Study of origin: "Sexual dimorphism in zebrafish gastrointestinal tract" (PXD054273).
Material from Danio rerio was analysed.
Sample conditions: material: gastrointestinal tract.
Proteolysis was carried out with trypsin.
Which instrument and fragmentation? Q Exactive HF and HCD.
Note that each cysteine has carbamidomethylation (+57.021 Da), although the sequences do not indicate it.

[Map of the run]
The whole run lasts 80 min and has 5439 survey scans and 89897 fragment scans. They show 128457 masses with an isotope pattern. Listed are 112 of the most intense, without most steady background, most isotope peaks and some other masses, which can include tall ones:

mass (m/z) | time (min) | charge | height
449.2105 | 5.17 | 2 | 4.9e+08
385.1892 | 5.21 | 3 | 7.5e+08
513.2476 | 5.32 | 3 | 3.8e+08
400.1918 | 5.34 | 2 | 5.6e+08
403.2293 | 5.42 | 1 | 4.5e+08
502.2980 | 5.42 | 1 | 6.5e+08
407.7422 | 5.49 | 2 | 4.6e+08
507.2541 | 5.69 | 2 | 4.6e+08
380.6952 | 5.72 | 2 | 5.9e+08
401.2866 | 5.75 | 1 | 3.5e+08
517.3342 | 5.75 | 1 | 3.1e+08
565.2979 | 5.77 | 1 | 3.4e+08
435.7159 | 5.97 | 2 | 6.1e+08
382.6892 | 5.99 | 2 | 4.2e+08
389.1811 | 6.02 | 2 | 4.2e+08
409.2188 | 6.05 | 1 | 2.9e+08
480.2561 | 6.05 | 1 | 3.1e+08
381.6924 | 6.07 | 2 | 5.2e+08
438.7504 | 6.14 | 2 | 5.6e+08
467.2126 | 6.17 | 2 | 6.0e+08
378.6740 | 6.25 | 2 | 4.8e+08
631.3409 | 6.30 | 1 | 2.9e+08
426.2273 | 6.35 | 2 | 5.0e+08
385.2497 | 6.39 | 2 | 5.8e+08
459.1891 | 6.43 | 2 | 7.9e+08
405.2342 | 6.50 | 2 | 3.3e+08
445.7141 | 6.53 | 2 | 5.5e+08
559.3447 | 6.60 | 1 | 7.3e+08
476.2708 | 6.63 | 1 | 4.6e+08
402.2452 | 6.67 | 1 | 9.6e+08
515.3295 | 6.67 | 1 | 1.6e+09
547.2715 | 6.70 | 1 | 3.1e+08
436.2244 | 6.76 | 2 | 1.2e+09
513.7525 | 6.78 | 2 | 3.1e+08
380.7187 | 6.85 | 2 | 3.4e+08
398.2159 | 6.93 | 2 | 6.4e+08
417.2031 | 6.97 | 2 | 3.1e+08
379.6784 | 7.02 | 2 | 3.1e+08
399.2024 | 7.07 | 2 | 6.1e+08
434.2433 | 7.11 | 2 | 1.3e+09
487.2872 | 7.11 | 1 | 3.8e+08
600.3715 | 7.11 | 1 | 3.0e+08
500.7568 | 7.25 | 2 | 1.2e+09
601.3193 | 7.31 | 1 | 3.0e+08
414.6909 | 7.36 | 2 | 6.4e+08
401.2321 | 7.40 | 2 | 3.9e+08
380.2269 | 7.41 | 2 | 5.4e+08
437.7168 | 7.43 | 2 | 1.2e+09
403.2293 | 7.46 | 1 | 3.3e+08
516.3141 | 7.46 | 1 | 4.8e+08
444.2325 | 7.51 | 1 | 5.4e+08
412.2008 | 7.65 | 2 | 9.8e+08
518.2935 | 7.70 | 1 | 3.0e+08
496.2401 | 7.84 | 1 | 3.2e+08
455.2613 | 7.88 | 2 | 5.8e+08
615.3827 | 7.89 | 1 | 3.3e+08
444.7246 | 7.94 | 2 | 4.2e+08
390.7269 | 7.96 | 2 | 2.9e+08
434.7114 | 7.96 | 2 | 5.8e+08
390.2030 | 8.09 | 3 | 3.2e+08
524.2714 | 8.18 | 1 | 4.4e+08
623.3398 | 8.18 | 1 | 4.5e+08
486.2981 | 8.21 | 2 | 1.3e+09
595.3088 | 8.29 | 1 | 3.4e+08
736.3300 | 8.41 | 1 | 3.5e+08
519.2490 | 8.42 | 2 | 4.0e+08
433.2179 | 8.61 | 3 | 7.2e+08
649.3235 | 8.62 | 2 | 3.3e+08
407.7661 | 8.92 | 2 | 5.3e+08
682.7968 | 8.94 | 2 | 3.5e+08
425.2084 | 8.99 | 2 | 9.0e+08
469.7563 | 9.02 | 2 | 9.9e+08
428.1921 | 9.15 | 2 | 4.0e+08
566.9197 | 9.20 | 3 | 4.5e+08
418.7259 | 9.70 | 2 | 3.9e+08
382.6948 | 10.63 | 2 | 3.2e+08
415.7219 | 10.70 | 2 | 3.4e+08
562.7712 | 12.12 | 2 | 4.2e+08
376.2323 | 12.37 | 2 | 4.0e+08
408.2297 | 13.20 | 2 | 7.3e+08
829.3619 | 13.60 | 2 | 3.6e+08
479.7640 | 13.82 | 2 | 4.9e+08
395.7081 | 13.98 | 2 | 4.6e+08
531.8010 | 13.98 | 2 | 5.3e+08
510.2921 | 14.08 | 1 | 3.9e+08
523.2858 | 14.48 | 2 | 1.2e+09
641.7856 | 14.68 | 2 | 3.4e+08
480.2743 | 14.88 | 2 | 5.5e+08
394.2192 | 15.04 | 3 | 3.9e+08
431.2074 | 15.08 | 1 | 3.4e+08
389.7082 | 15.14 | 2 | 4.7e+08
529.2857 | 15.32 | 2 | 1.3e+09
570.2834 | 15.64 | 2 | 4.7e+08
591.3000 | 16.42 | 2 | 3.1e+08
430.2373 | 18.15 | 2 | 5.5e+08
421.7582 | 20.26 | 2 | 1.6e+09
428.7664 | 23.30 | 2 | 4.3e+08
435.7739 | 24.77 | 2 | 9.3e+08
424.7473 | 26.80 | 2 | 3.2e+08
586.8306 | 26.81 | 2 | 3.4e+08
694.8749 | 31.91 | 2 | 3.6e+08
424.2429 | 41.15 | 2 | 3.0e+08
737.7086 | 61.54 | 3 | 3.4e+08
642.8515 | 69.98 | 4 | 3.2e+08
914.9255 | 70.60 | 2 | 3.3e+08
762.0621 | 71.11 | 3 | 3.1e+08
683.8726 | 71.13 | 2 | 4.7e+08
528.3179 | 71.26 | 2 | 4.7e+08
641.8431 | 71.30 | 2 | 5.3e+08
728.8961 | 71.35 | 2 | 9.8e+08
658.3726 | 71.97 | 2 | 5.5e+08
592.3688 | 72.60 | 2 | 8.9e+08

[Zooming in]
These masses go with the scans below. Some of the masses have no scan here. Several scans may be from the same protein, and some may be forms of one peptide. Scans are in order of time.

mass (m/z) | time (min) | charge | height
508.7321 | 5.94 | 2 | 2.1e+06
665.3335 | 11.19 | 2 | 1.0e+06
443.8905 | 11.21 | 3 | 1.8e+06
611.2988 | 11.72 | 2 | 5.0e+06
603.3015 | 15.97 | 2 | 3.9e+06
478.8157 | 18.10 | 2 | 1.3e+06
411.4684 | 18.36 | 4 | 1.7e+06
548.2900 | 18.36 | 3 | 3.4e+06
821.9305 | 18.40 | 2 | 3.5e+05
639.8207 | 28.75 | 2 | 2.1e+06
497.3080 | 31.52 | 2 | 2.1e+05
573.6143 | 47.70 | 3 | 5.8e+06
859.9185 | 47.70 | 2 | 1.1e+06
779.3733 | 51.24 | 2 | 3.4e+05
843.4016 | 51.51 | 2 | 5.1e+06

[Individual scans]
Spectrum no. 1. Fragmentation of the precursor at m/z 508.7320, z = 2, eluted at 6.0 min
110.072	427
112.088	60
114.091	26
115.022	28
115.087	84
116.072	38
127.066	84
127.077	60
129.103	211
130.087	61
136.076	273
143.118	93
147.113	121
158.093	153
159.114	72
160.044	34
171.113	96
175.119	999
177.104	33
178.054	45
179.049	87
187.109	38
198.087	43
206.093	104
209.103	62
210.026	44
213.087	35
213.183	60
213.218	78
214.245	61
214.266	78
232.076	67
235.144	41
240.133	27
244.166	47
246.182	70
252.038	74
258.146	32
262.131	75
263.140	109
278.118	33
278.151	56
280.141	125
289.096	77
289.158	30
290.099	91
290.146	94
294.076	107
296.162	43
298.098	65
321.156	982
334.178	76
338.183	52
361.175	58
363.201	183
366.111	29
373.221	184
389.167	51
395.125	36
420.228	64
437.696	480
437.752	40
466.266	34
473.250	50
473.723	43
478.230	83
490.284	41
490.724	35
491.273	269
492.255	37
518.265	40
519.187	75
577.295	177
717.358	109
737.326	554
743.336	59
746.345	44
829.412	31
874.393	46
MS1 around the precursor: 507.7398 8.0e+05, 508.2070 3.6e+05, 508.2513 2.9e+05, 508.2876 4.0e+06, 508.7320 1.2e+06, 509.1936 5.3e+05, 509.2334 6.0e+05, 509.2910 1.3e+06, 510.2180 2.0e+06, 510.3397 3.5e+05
Fragment annotation: 175.119 is y1, 363.201 is y3, 478.230 is y4, 577.295 is y5, 737.326 is y6, 874.393 is y7, 437.696 is y7(2+), 280.141 is b3, 158.093 is y1-17, 262.131 is b3-18, 115.087 is a2, 110.072 is imm(H), 112.088 is imm(R-17)
Possible identities:
#1 AAHCVDTSR	99%
Protein: pancreatic elastase (cela1.6, Q6AZC0)

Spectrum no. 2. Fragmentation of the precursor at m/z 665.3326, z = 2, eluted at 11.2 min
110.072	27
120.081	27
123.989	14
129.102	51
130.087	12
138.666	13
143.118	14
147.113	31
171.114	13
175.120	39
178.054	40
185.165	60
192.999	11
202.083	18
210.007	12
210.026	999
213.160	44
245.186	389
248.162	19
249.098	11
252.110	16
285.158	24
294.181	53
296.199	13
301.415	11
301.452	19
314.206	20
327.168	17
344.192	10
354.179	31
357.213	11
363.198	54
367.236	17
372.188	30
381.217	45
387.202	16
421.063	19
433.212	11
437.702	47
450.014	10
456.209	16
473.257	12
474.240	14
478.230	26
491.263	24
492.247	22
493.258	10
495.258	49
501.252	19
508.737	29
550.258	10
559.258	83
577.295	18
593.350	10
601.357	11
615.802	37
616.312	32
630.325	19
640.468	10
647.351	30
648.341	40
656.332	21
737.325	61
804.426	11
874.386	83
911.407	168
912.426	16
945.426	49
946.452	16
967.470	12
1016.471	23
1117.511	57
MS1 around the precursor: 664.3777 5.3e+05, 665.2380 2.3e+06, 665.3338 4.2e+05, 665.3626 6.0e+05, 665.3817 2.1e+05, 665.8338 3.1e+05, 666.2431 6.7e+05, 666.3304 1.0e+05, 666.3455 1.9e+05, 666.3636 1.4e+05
Compared with scan 1, the neutral mass is about 313.20 Da heavier. The peaks in common include that scan's y1, y3, y4, y5, y6, y7 and y7(2+). Moved by the same mass: scan 1's b3 to 593.350 (b6 here).
Fragment annotation: 175.120 is y1, 363.198 is y3, 478.230 is y4, 577.295 is y5, 737.325 is y6, 874.386 is y7, 437.702 is y7(2+), 945.426 is y8, 1016.471 is y9, 508.737 is y9(2+), 1117.511 is y10, 559.258 is y10(2+), 615.802 is y11(2+), 213.160 is b2, 314.206 is b3, 593.350 is b6, 967.470 is b9, 550.258 is y10-18(2+), 296.199 is b3-18, 367.236 is b4-18, 185.165 is a2, 656.332 is precursor-18(2+), 357.213 is internal LTAA, 110.072 is imm(H)
Possible identities:
#1 VLTAAHCVDTSR	99%
Protein: pancreatic elastase (cela1.6, Q6AZC0)

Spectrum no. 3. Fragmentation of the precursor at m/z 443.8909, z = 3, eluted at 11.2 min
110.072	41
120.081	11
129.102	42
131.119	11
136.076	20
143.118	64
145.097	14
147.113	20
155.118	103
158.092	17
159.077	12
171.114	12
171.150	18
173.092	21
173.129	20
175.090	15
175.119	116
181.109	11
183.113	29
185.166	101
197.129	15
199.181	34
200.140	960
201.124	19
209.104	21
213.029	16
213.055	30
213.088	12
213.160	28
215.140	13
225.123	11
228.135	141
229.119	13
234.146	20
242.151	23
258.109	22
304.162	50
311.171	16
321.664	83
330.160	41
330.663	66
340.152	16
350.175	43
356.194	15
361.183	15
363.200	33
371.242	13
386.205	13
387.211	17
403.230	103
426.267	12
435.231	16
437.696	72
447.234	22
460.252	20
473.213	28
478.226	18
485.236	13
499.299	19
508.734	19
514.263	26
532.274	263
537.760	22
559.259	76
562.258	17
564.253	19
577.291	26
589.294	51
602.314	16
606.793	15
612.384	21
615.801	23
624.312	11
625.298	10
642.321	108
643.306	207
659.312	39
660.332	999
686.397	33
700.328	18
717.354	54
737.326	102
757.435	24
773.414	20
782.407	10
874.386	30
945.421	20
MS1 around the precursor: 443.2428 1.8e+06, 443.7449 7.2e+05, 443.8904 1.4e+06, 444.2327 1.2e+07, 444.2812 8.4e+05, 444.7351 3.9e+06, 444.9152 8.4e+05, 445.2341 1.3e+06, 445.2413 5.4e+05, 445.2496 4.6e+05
The same neutral mass as scan 2, at another charge and at about the same time. Recurring here: that scan's y5, y6, y7, y7(2+), y8, y9(2+), y10(2+) and y11(2+).
Fragment annotation: 175.119 is y1, 363.200 is y3, 478.226 is y4, 577.291 is y5, 737.326 is y6, 874.386 is y7, 437.696 is y7(2+), 945.421 is y8, 473.213 is y8(2+), 508.734 is y9(2+), 559.259 is y10(2+), 615.801 is y11(2+), 213.160 is b2, 158.092 is y1-17, 606.793 is y11-18(2+), 185.166 is a2, 110.072 is imm(H)
Possible identities:
#1 VLTAAHCVDTSR	90%
Protein: pancreatic elastase (cela1.6, Q6AZC0)

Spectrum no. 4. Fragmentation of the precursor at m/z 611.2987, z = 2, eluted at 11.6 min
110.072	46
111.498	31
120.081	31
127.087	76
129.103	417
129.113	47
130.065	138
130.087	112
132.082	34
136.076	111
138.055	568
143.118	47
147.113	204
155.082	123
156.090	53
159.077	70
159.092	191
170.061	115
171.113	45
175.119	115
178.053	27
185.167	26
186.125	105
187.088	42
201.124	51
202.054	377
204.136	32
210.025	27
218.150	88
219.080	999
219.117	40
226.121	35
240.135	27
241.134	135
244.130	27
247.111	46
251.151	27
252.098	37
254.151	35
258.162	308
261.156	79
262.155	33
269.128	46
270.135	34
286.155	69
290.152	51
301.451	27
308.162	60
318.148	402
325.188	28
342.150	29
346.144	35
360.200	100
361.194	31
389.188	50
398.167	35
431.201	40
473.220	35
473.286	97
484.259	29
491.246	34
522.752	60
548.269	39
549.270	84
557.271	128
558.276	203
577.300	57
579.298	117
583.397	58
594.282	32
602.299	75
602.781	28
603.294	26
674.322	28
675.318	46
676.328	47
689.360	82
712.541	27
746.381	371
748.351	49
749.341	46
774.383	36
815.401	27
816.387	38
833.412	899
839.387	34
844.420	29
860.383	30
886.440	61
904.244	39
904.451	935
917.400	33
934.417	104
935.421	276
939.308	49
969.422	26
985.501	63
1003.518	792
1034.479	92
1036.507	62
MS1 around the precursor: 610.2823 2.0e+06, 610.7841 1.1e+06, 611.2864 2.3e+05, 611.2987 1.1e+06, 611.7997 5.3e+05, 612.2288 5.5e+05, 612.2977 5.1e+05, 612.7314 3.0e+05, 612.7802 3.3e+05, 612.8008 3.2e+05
Fragment annotation: 175.119 is y1, 360.200 is y3, 473.286 is y4, 689.360 is y6, 746.381 is y7, 833.412 is y8, 904.451 is y9, 1003.518 is y10, 219.080 is b2, 318.148 is b3, 389.188 is b4, 286.155 is y2-17, 815.401 is y8-18, 816.387 is y8-17, 886.440 is y9-18, 985.501 is y10-18, 155.082 is b2-64, 254.151 is b3-64, 325.188 is b4-64, 290.152 is a3, 361.194 is a4, 579.298 is precursor-64(2+), 602.299 is precursor-18(2+), 602.781 is precursor-17(2+), 143.118 is internal VA-28, 159.077 is internal AS, 171.113 is internal VA, 219.117 is internal M(ox)V-28, 247.111 is internal M(ox)V, 129.113 is imm(R)
Possible identities:
#1 AM(ox)VASGSELGQR	99%
Protein: Adenylate kinase 2, mitochondrial (ak2, Q1L8L9)

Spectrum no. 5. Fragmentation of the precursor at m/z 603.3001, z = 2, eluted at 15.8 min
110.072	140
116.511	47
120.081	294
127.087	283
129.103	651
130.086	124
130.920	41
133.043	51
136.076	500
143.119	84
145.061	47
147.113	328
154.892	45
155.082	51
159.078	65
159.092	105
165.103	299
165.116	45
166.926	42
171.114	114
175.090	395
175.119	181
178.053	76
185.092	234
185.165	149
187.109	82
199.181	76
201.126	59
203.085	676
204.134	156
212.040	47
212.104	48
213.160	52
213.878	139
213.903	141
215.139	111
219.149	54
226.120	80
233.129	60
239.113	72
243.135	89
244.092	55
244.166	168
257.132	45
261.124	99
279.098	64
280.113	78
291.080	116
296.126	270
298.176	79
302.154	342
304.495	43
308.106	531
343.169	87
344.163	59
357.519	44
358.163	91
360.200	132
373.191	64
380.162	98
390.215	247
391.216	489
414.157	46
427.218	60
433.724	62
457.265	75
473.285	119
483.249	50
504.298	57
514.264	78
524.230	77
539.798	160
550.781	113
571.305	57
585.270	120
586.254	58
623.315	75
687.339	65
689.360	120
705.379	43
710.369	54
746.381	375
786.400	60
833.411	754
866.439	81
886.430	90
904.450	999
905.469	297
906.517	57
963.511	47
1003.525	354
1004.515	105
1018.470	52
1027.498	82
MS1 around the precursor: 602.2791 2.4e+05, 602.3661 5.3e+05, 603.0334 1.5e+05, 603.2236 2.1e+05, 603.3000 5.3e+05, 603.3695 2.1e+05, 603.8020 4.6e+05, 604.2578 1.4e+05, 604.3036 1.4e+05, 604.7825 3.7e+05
Against scan 4, this peptide measures about 16.00 Da lighter. The peaks in common include that scan's y1, y3, y4, y6, y7, y8, y9 and y10. Shifted by that mass: that scan's b2 to 203.085, b3 to 302.154, b4 to 373.191.
Fragment annotation: 175.119 is y1, 360.200 is y3, 473.285 is y4, 689.360 is y6, 746.381 is y7, 833.411 is y8, 904.450 is y9, 1003.525 is y10, 203.085 is b2, 302.154 is b3, 373.191 is b4, 343.169 is y3-17, 175.090 is a2
Possible identities:
#1 AMVASGSELGQR	99%
Protein: Adenylate kinase 2, mitochondrial (ak2, Q1L8L9)

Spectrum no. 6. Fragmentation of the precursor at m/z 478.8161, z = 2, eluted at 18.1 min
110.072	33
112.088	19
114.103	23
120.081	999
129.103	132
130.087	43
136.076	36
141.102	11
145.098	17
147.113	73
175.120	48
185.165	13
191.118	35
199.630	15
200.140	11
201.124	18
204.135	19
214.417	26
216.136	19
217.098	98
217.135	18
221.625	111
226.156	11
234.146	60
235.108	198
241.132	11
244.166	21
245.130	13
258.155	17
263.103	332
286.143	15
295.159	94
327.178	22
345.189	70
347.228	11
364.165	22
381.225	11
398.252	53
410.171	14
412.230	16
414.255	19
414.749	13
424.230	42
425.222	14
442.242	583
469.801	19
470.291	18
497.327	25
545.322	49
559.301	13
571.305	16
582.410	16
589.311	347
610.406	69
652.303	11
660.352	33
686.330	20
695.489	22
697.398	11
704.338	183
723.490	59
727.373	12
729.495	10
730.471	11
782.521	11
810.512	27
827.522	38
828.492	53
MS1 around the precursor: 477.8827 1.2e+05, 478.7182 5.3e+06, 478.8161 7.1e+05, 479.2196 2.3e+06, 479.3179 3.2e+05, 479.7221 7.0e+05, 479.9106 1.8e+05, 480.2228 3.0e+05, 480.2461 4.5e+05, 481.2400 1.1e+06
Fragment annotation: 147.113 is y1, 234.146 is y2, 347.228 is y3, 610.406 is b5, 723.490 is b6, 129.103 is y1-18, 130.087 is y1-17, 216.136 is y2-18, 782.521 is y7-18, 582.410 is a5, 112.088 is imm(R-17)
Possible identities:
#1 RNIILISK	90%
Protein: Ovomucoid (spink2.4, A0A0R4IN12)

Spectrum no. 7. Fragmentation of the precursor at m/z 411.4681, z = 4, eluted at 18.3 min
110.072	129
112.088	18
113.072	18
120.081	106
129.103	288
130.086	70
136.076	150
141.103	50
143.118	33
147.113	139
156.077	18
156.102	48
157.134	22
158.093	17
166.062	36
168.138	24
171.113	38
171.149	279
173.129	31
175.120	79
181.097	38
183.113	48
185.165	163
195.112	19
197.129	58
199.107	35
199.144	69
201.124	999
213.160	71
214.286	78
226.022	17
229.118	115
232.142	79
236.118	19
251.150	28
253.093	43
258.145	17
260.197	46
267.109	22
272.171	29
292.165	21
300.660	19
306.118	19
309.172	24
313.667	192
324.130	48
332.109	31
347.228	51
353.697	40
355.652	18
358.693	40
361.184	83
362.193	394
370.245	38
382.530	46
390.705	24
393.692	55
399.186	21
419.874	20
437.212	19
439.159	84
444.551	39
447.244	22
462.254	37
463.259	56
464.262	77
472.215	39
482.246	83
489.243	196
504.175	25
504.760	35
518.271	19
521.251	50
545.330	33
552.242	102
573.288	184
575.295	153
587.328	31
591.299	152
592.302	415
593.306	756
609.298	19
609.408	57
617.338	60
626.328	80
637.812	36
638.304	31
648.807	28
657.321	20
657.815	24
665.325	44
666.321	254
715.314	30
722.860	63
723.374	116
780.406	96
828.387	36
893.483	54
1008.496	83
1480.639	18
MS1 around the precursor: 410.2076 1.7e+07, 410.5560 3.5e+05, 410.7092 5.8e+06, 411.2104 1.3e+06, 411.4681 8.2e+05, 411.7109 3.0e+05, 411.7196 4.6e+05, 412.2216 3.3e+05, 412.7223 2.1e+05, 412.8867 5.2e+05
Fragment annotation: 175.120 is y1, 232.142 is y2, 361.184 is y3, 181.097 is y3(2+), 489.243 is y4, 617.338 is y5, 309.172 is y5(2+), 780.406 is y6, 390.705 is y6(2+), 893.483 is y7, 447.244 is y7(2+), 504.760 is y8(2+), 573.288 is y9(2+), 382.530 is y9(3+), 637.812 is y10(2+), 666.321 is y11(2+), 444.551 is y11(3+), 722.860 is y12(2+), 482.246 is y12(3+), 199.144 is b2, 158.093 is y1-17, 472.215 is y4-17, 236.118 is y4-18(2+), 300.660 is y5-17(2+), 657.321 is y11-18(2+), 657.815 is y11-17(2+), 171.149 is a2, 306.118 is internal GEH-18, 324.130 is internal GEH, 437.212 is internal LGEH, 439.159 is internal GEHD, 110.072 is imm(H), 112.088 is imm(R-17), 136.076 is imm(Y)
Possible identities:
#1 VVLGEHDIYKQEGR	99%
Protein: pancreatic elastase (cela1.6, Q6AZC0)

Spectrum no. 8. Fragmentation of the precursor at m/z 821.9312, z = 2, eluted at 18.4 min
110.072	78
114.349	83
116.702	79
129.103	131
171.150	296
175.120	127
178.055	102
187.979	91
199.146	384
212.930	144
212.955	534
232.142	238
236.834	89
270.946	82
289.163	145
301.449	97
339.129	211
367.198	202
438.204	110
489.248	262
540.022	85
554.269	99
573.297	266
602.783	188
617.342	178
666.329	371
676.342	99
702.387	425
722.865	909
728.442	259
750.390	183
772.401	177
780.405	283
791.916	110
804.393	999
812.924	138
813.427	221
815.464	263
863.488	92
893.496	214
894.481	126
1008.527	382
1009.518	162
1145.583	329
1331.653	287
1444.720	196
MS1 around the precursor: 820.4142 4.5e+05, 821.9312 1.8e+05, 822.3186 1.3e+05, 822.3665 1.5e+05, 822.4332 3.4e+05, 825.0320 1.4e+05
Same neutral mass as scan 7, at another charge and at about the same time. Recurring here: scan 7's y2, y4, y5, y6, y7, y9(2+), y11(2+) and y12(2+).
Fragment annotation: 175.120 is y1, 232.142 is y2, 489.248 is y4, 617.342 is y5, 780.405 is y6, 893.496 is y7, 1008.527 is y8, 1145.583 is y9, 573.297 is y9(2+), 1331.653 is y11, 666.329 is y11(2+), 1444.720 is y12, 722.865 is y12(2+), 772.401 is y13(2+), 199.146 is b2, 750.390 is b7, 863.488 is b8, 171.150 is a2, 812.924 is precursor-18(2+), 813.427 is precursor-17(2+), 110.072 is imm(H)
Possible identities:
#1 VVLGEHDIYKQEGR	99%
Protein: pancreatic elastase (cela1.6, Q6AZC0)

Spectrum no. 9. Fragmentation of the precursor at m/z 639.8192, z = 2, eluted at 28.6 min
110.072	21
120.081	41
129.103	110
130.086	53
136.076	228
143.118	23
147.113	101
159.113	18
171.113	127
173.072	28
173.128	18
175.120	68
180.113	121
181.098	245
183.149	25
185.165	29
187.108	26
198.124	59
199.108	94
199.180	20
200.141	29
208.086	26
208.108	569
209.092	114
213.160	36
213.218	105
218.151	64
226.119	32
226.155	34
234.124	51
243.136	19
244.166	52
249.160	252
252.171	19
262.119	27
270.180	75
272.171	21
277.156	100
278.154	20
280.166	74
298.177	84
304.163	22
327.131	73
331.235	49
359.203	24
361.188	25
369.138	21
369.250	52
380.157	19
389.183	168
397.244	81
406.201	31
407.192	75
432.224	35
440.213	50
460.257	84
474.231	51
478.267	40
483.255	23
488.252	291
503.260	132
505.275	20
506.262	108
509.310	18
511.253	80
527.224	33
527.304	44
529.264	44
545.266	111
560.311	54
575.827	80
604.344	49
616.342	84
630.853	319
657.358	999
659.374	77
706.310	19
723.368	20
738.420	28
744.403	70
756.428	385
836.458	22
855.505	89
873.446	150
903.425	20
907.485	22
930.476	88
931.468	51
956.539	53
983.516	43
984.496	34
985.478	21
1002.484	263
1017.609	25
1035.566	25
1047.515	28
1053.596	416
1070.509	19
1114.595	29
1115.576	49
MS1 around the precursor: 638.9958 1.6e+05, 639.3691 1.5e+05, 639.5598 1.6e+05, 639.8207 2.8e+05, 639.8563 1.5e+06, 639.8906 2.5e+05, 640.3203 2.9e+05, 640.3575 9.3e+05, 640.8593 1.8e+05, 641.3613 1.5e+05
Fragment annotation: 175.120 is y1, 304.163 is y2, 432.224 is y3, 503.260 is y4, 616.342 is y5, 744.403 is y6, 873.446 is y7, 1002.484 is y8, 1115.576 is y9, 277.156 is b2, 406.201 is b3, 249.160 is a2, 136.076 is imm(Y)
Possible identities:
#1 YLEEQIAQER	99%
Protein: pancreatic elastase (cela1.6, Q6AZC0)

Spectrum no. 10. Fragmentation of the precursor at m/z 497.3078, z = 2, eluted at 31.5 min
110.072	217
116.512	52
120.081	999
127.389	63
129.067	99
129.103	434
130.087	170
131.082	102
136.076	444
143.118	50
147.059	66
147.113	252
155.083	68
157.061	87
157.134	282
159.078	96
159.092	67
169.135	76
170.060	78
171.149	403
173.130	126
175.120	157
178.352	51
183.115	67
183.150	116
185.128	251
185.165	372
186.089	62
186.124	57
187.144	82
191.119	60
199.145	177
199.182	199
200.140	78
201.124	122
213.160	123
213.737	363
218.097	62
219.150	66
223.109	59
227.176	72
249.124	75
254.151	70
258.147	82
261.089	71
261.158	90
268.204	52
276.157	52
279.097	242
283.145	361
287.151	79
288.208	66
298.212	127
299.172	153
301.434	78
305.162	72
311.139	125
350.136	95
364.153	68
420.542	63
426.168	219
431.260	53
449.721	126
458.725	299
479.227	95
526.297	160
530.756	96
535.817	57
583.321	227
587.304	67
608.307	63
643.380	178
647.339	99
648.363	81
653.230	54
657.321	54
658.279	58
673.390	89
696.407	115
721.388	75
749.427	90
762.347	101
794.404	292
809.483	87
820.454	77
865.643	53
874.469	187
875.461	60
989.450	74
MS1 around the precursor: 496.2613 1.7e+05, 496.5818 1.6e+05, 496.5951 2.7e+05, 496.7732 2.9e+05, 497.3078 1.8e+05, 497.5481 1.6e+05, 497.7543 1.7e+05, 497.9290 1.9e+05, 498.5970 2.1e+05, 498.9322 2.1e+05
Fragment annotation: 147.113 is y1, 526.297 is y6, 583.321 is y7, 696.407 is y8, 809.483 is y9, 185.128 is b2, 298.212 is b3, 129.103 is y1-18, 130.087 is y1-17, 186.124 is y2-18, 258.147 is y3-17, 157.134 is a2
Possible identities:
#1 AILLGPPGAGK	80%
Protein: Adenylate kinase 2, mitochondrial (ak2, Q1L8L9), if the peptide is right

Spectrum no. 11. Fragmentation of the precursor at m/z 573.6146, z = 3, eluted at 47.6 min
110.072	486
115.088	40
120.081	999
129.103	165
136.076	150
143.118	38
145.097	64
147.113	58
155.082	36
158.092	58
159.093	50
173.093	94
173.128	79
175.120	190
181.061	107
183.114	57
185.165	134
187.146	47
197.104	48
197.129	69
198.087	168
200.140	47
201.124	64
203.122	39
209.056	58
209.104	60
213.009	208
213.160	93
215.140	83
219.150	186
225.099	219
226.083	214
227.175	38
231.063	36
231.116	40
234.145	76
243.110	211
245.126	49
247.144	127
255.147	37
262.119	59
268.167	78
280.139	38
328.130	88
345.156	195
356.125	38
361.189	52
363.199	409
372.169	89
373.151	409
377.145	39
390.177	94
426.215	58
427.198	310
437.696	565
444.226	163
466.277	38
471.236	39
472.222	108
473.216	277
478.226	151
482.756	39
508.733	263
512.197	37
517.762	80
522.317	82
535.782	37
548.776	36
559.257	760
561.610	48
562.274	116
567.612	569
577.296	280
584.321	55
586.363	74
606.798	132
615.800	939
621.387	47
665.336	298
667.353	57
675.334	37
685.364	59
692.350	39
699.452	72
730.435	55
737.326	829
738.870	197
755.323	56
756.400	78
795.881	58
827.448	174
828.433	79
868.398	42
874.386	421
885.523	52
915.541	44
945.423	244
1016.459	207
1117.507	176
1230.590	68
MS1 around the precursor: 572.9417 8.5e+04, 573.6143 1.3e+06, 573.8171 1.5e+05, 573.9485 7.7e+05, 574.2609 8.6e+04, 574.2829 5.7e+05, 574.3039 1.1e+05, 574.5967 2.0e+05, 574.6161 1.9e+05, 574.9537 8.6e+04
Against scan 3, this peptide measures about 389.17 Da heavier. The peaks in common include scan 3's y6, y7, y7(2+), y8, y8(2+), y9(2+), y10(2+) and y11(2+).
Fragment annotation: 175.120 is y1, 363.199 is y3, 478.226 is y4, 577.296 is y5, 737.326 is y6, 874.386 is y7, 437.696 is y7(2+), 945.423 is y8, 473.216 is y8(2+), 1016.459 is y9, 508.733 is y9(2+), 1117.507 is y10, 559.257 is y10(2+), 1230.590 is y11, 615.800 is y11(2+), 665.336 is y12(2+), 738.870 is y13(2+), 243.110 is b2, 390.177 is b3, 158.092 is y1-17, 245.126 is y2-17, 606.798 is y11-18(2+), 225.099 is b2-18, 226.083 is b2-17, 372.169 is b3-18, 373.151 is b3-17, 471.236 is b4-18, 472.222 is b4-17, 584.321 is b5-18, 685.364 is b6-18, 756.400 is b7-18, 827.448 is b8-18, 828.433 is b8-17, 482.756 is b9-18(2+), 567.612 is precursor-18(3+), 145.097 is internal TA-28, 155.082 is internal TA-18, 173.093 is internal TA, 185.165 is internal VL-28, 187.146 is internal LT-28, 197.129 is internal LT-18, 209.104 is internal AH, 213.160 is internal VL, 215.140 is internal LT, 219.150 is internal FV-28, 247.144 is internal FV, 262.119 is internal NF, 280.139 is internal AAH, 361.189 is internal NFV, 512.197 is internal HCVD, 110.072 is imm(H), 120.081 is imm(F)
Possible identities:
#1 QNFVLTAAHCVDTSR	99%
Protein: pancreatic elastase (cela1.6, Q6AZC0)

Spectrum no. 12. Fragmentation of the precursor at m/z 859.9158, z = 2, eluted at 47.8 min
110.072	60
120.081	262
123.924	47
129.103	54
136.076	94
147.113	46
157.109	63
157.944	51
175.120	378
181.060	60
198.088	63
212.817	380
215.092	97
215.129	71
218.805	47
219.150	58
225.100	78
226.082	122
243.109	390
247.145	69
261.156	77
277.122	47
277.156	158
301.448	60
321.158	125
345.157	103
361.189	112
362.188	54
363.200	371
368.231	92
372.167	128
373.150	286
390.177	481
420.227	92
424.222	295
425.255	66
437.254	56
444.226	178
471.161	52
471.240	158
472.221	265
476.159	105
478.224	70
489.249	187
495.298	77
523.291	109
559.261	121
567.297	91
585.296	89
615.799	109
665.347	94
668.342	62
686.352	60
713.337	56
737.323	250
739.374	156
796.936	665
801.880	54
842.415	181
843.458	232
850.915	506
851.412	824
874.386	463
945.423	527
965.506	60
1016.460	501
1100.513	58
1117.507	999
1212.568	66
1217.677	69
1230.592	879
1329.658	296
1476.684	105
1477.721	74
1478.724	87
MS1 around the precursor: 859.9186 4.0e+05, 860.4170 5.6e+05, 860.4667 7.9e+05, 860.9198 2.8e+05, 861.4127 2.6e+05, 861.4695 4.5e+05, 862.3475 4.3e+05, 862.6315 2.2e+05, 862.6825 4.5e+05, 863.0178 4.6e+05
Same neutral mass as scan 11, at another charge and at about the same time. The peaks in common include scan 11's y6, y7, y8, y9, y10, y10(2+), y11 and y11(2+).
Fragment annotation: 175.120 is y1, 363.200 is y3, 478.224 is y4, 737.323 is y6, 874.386 is y7, 945.423 is y8, 1016.460 is y9, 1117.507 is y10, 559.261 is y10(2+), 1230.592 is y11, 615.799 is y11(2+), 1329.658 is y12, 243.109 is b2, 390.177 is b3, 489.249 is b4, 157.109 is y1-18, 225.100 is b2-18, 226.082 is b2-17, 372.167 is b3-18, 373.150 is b3-17, 471.240 is b4-18, 472.221 is b4-17, 686.352 is b6-17, 850.915 is precursor-18(2+), 851.412 is precursor-17(2+), 219.150 is internal FV-28, 247.145 is internal FV, 361.189 is internal NFV, 110.072 is imm(H), 120.081 is imm(F)
Possible identities:
#1 QNFVLTAAHCVDTSR	99%
Protein: pancreatic elastase (cela1.6, Q6AZC0)

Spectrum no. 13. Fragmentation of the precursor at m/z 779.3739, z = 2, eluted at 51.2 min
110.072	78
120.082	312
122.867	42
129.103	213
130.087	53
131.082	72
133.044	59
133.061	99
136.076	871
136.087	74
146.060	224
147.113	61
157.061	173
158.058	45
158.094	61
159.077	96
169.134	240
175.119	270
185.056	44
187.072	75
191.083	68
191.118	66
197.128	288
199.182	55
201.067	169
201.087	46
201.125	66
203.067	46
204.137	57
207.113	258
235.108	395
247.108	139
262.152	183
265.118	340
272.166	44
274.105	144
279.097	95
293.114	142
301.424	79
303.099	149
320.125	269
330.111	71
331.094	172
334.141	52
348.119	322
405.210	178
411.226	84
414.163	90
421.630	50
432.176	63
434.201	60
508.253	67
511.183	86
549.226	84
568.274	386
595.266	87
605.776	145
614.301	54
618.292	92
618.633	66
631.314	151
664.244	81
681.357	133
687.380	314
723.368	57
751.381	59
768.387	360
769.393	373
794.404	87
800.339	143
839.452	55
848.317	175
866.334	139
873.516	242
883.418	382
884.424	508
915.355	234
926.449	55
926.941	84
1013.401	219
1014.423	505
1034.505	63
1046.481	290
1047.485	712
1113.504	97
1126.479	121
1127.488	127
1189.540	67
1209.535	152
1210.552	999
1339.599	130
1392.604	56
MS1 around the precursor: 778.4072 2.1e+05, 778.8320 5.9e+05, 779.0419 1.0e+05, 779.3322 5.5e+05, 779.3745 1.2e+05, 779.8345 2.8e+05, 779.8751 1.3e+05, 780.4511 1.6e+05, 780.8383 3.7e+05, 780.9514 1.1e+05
Fragment annotation: 175.119 is y1, 262.152 is y2, 800.339 is y6, 915.355 is y7, 1014.423 is y8, 1113.504 is y9, 1210.552 is y10, 605.776 is y10(2+), 235.108 is b2, 158.094 is y1-17, 207.113 is a2, 411.226 is internal PVVD, 133.044 is imm(C(cam)), 136.076 is imm(Y)
Possible identities:
#1 AYLPVVDYNTCSR	99%
Protein: pancreatic elastase (cela1.6, Q6AZC0)

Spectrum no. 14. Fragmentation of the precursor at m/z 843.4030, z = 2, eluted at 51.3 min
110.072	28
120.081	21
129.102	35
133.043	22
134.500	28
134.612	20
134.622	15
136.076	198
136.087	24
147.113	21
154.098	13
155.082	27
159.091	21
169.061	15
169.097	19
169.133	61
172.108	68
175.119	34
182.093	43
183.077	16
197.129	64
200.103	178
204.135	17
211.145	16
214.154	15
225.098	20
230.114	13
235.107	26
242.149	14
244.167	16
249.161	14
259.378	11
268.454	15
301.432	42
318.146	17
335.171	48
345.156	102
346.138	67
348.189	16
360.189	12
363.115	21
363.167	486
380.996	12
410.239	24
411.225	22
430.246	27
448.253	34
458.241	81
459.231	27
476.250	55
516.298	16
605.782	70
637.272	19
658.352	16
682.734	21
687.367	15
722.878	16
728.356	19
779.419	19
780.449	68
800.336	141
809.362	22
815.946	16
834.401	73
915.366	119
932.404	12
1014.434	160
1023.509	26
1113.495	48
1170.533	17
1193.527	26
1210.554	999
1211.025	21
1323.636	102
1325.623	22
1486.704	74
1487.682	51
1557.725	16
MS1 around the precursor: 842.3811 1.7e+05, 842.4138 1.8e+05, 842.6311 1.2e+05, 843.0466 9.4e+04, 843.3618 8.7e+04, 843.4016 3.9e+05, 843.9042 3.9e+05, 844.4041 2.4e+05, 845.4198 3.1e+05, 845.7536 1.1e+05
Relative to scan 13, this peptide measures about 128.06 Da heavier. Recurring here: that scan's y1, y6, y7, y8, y9, y10 and y10(2+). Moved by the same mass: scan 13's b2 to 363.167 (b3 here).
Fragment annotation: 175.119 is y1, 637.272 is y5, 800.336 is y6, 915.366 is y7, 1014.434 is y8, 1113.495 is y9, 1210.554 is y10, 605.782 is y10(2+), 1323.636 is y11, 1486.704 is y12, 1557.725 is y13, 200.103 is b2, 363.167 is b3, 476.250 is b4, 1193.527 is y10-17, 182.093 is b2-18, 183.077 is b2-17, 345.156 is b3-18, 346.138 is b3-17, 458.241 is b4-18, 172.108 is a2, 335.171 is a3, 448.253 is a4, 834.401 is precursor-18(2+), 169.133 is internal PV-28, 197.129 is internal PV, 211.145 is internal LP, 235.107 is internal AY, 348.189 is internal AYL, 411.225 is internal PVVD, 133.043 is imm(C(cam)), 136.076 is imm(Y)
Possible identities:
#1 QAYLPVVDYNTCSR	99%
Protein: pancreatic elastase (cela1.6, Q6AZC0)

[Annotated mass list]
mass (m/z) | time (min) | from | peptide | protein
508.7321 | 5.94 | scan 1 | AAHCVDTSR | cela1.6
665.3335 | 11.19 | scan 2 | VLTAAHCVDTSR | cela1.6
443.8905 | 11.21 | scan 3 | VLTAAHCVDTSR | cela1.6
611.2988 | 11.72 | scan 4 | AM(ox)VASGSELGQR | ak2
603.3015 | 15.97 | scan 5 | AMVASGSELGQR | ak2
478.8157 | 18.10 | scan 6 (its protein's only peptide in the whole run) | RNIILISK | spink2.4 (rests on one peptide)
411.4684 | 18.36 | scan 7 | VVLGEHDIYKQEGR | cela1.6
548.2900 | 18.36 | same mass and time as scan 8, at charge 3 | VVLGEHDIYKQEGR | cela1.6
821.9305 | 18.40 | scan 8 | VVLGEHDIYKQEGR | cela1.6
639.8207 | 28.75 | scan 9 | YLEEQIAQER | cela1.6
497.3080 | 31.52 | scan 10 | AILLGPPGAGK (uncertain) | ak2, if the peptide is right
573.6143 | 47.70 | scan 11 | QNFVLTAAHCVDTSR | cela1.6
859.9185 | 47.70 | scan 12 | QNFVLTAAHCVDTSR | cela1.6
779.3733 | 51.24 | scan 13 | AYLPVVDYNTCSR | cela1.6
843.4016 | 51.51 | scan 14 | QAYLPVVDYNTCSR | cela1.6

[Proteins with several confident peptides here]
- Scans 1, 2, 3, 7, 8, 9, 11, 12, 13 and 14: 7 peptides of pancreatic elastase (cela1.6, Q6AZC0). These scans cover residues 20-29, 66-80, 84-97 and 176-189 of its 266 residues.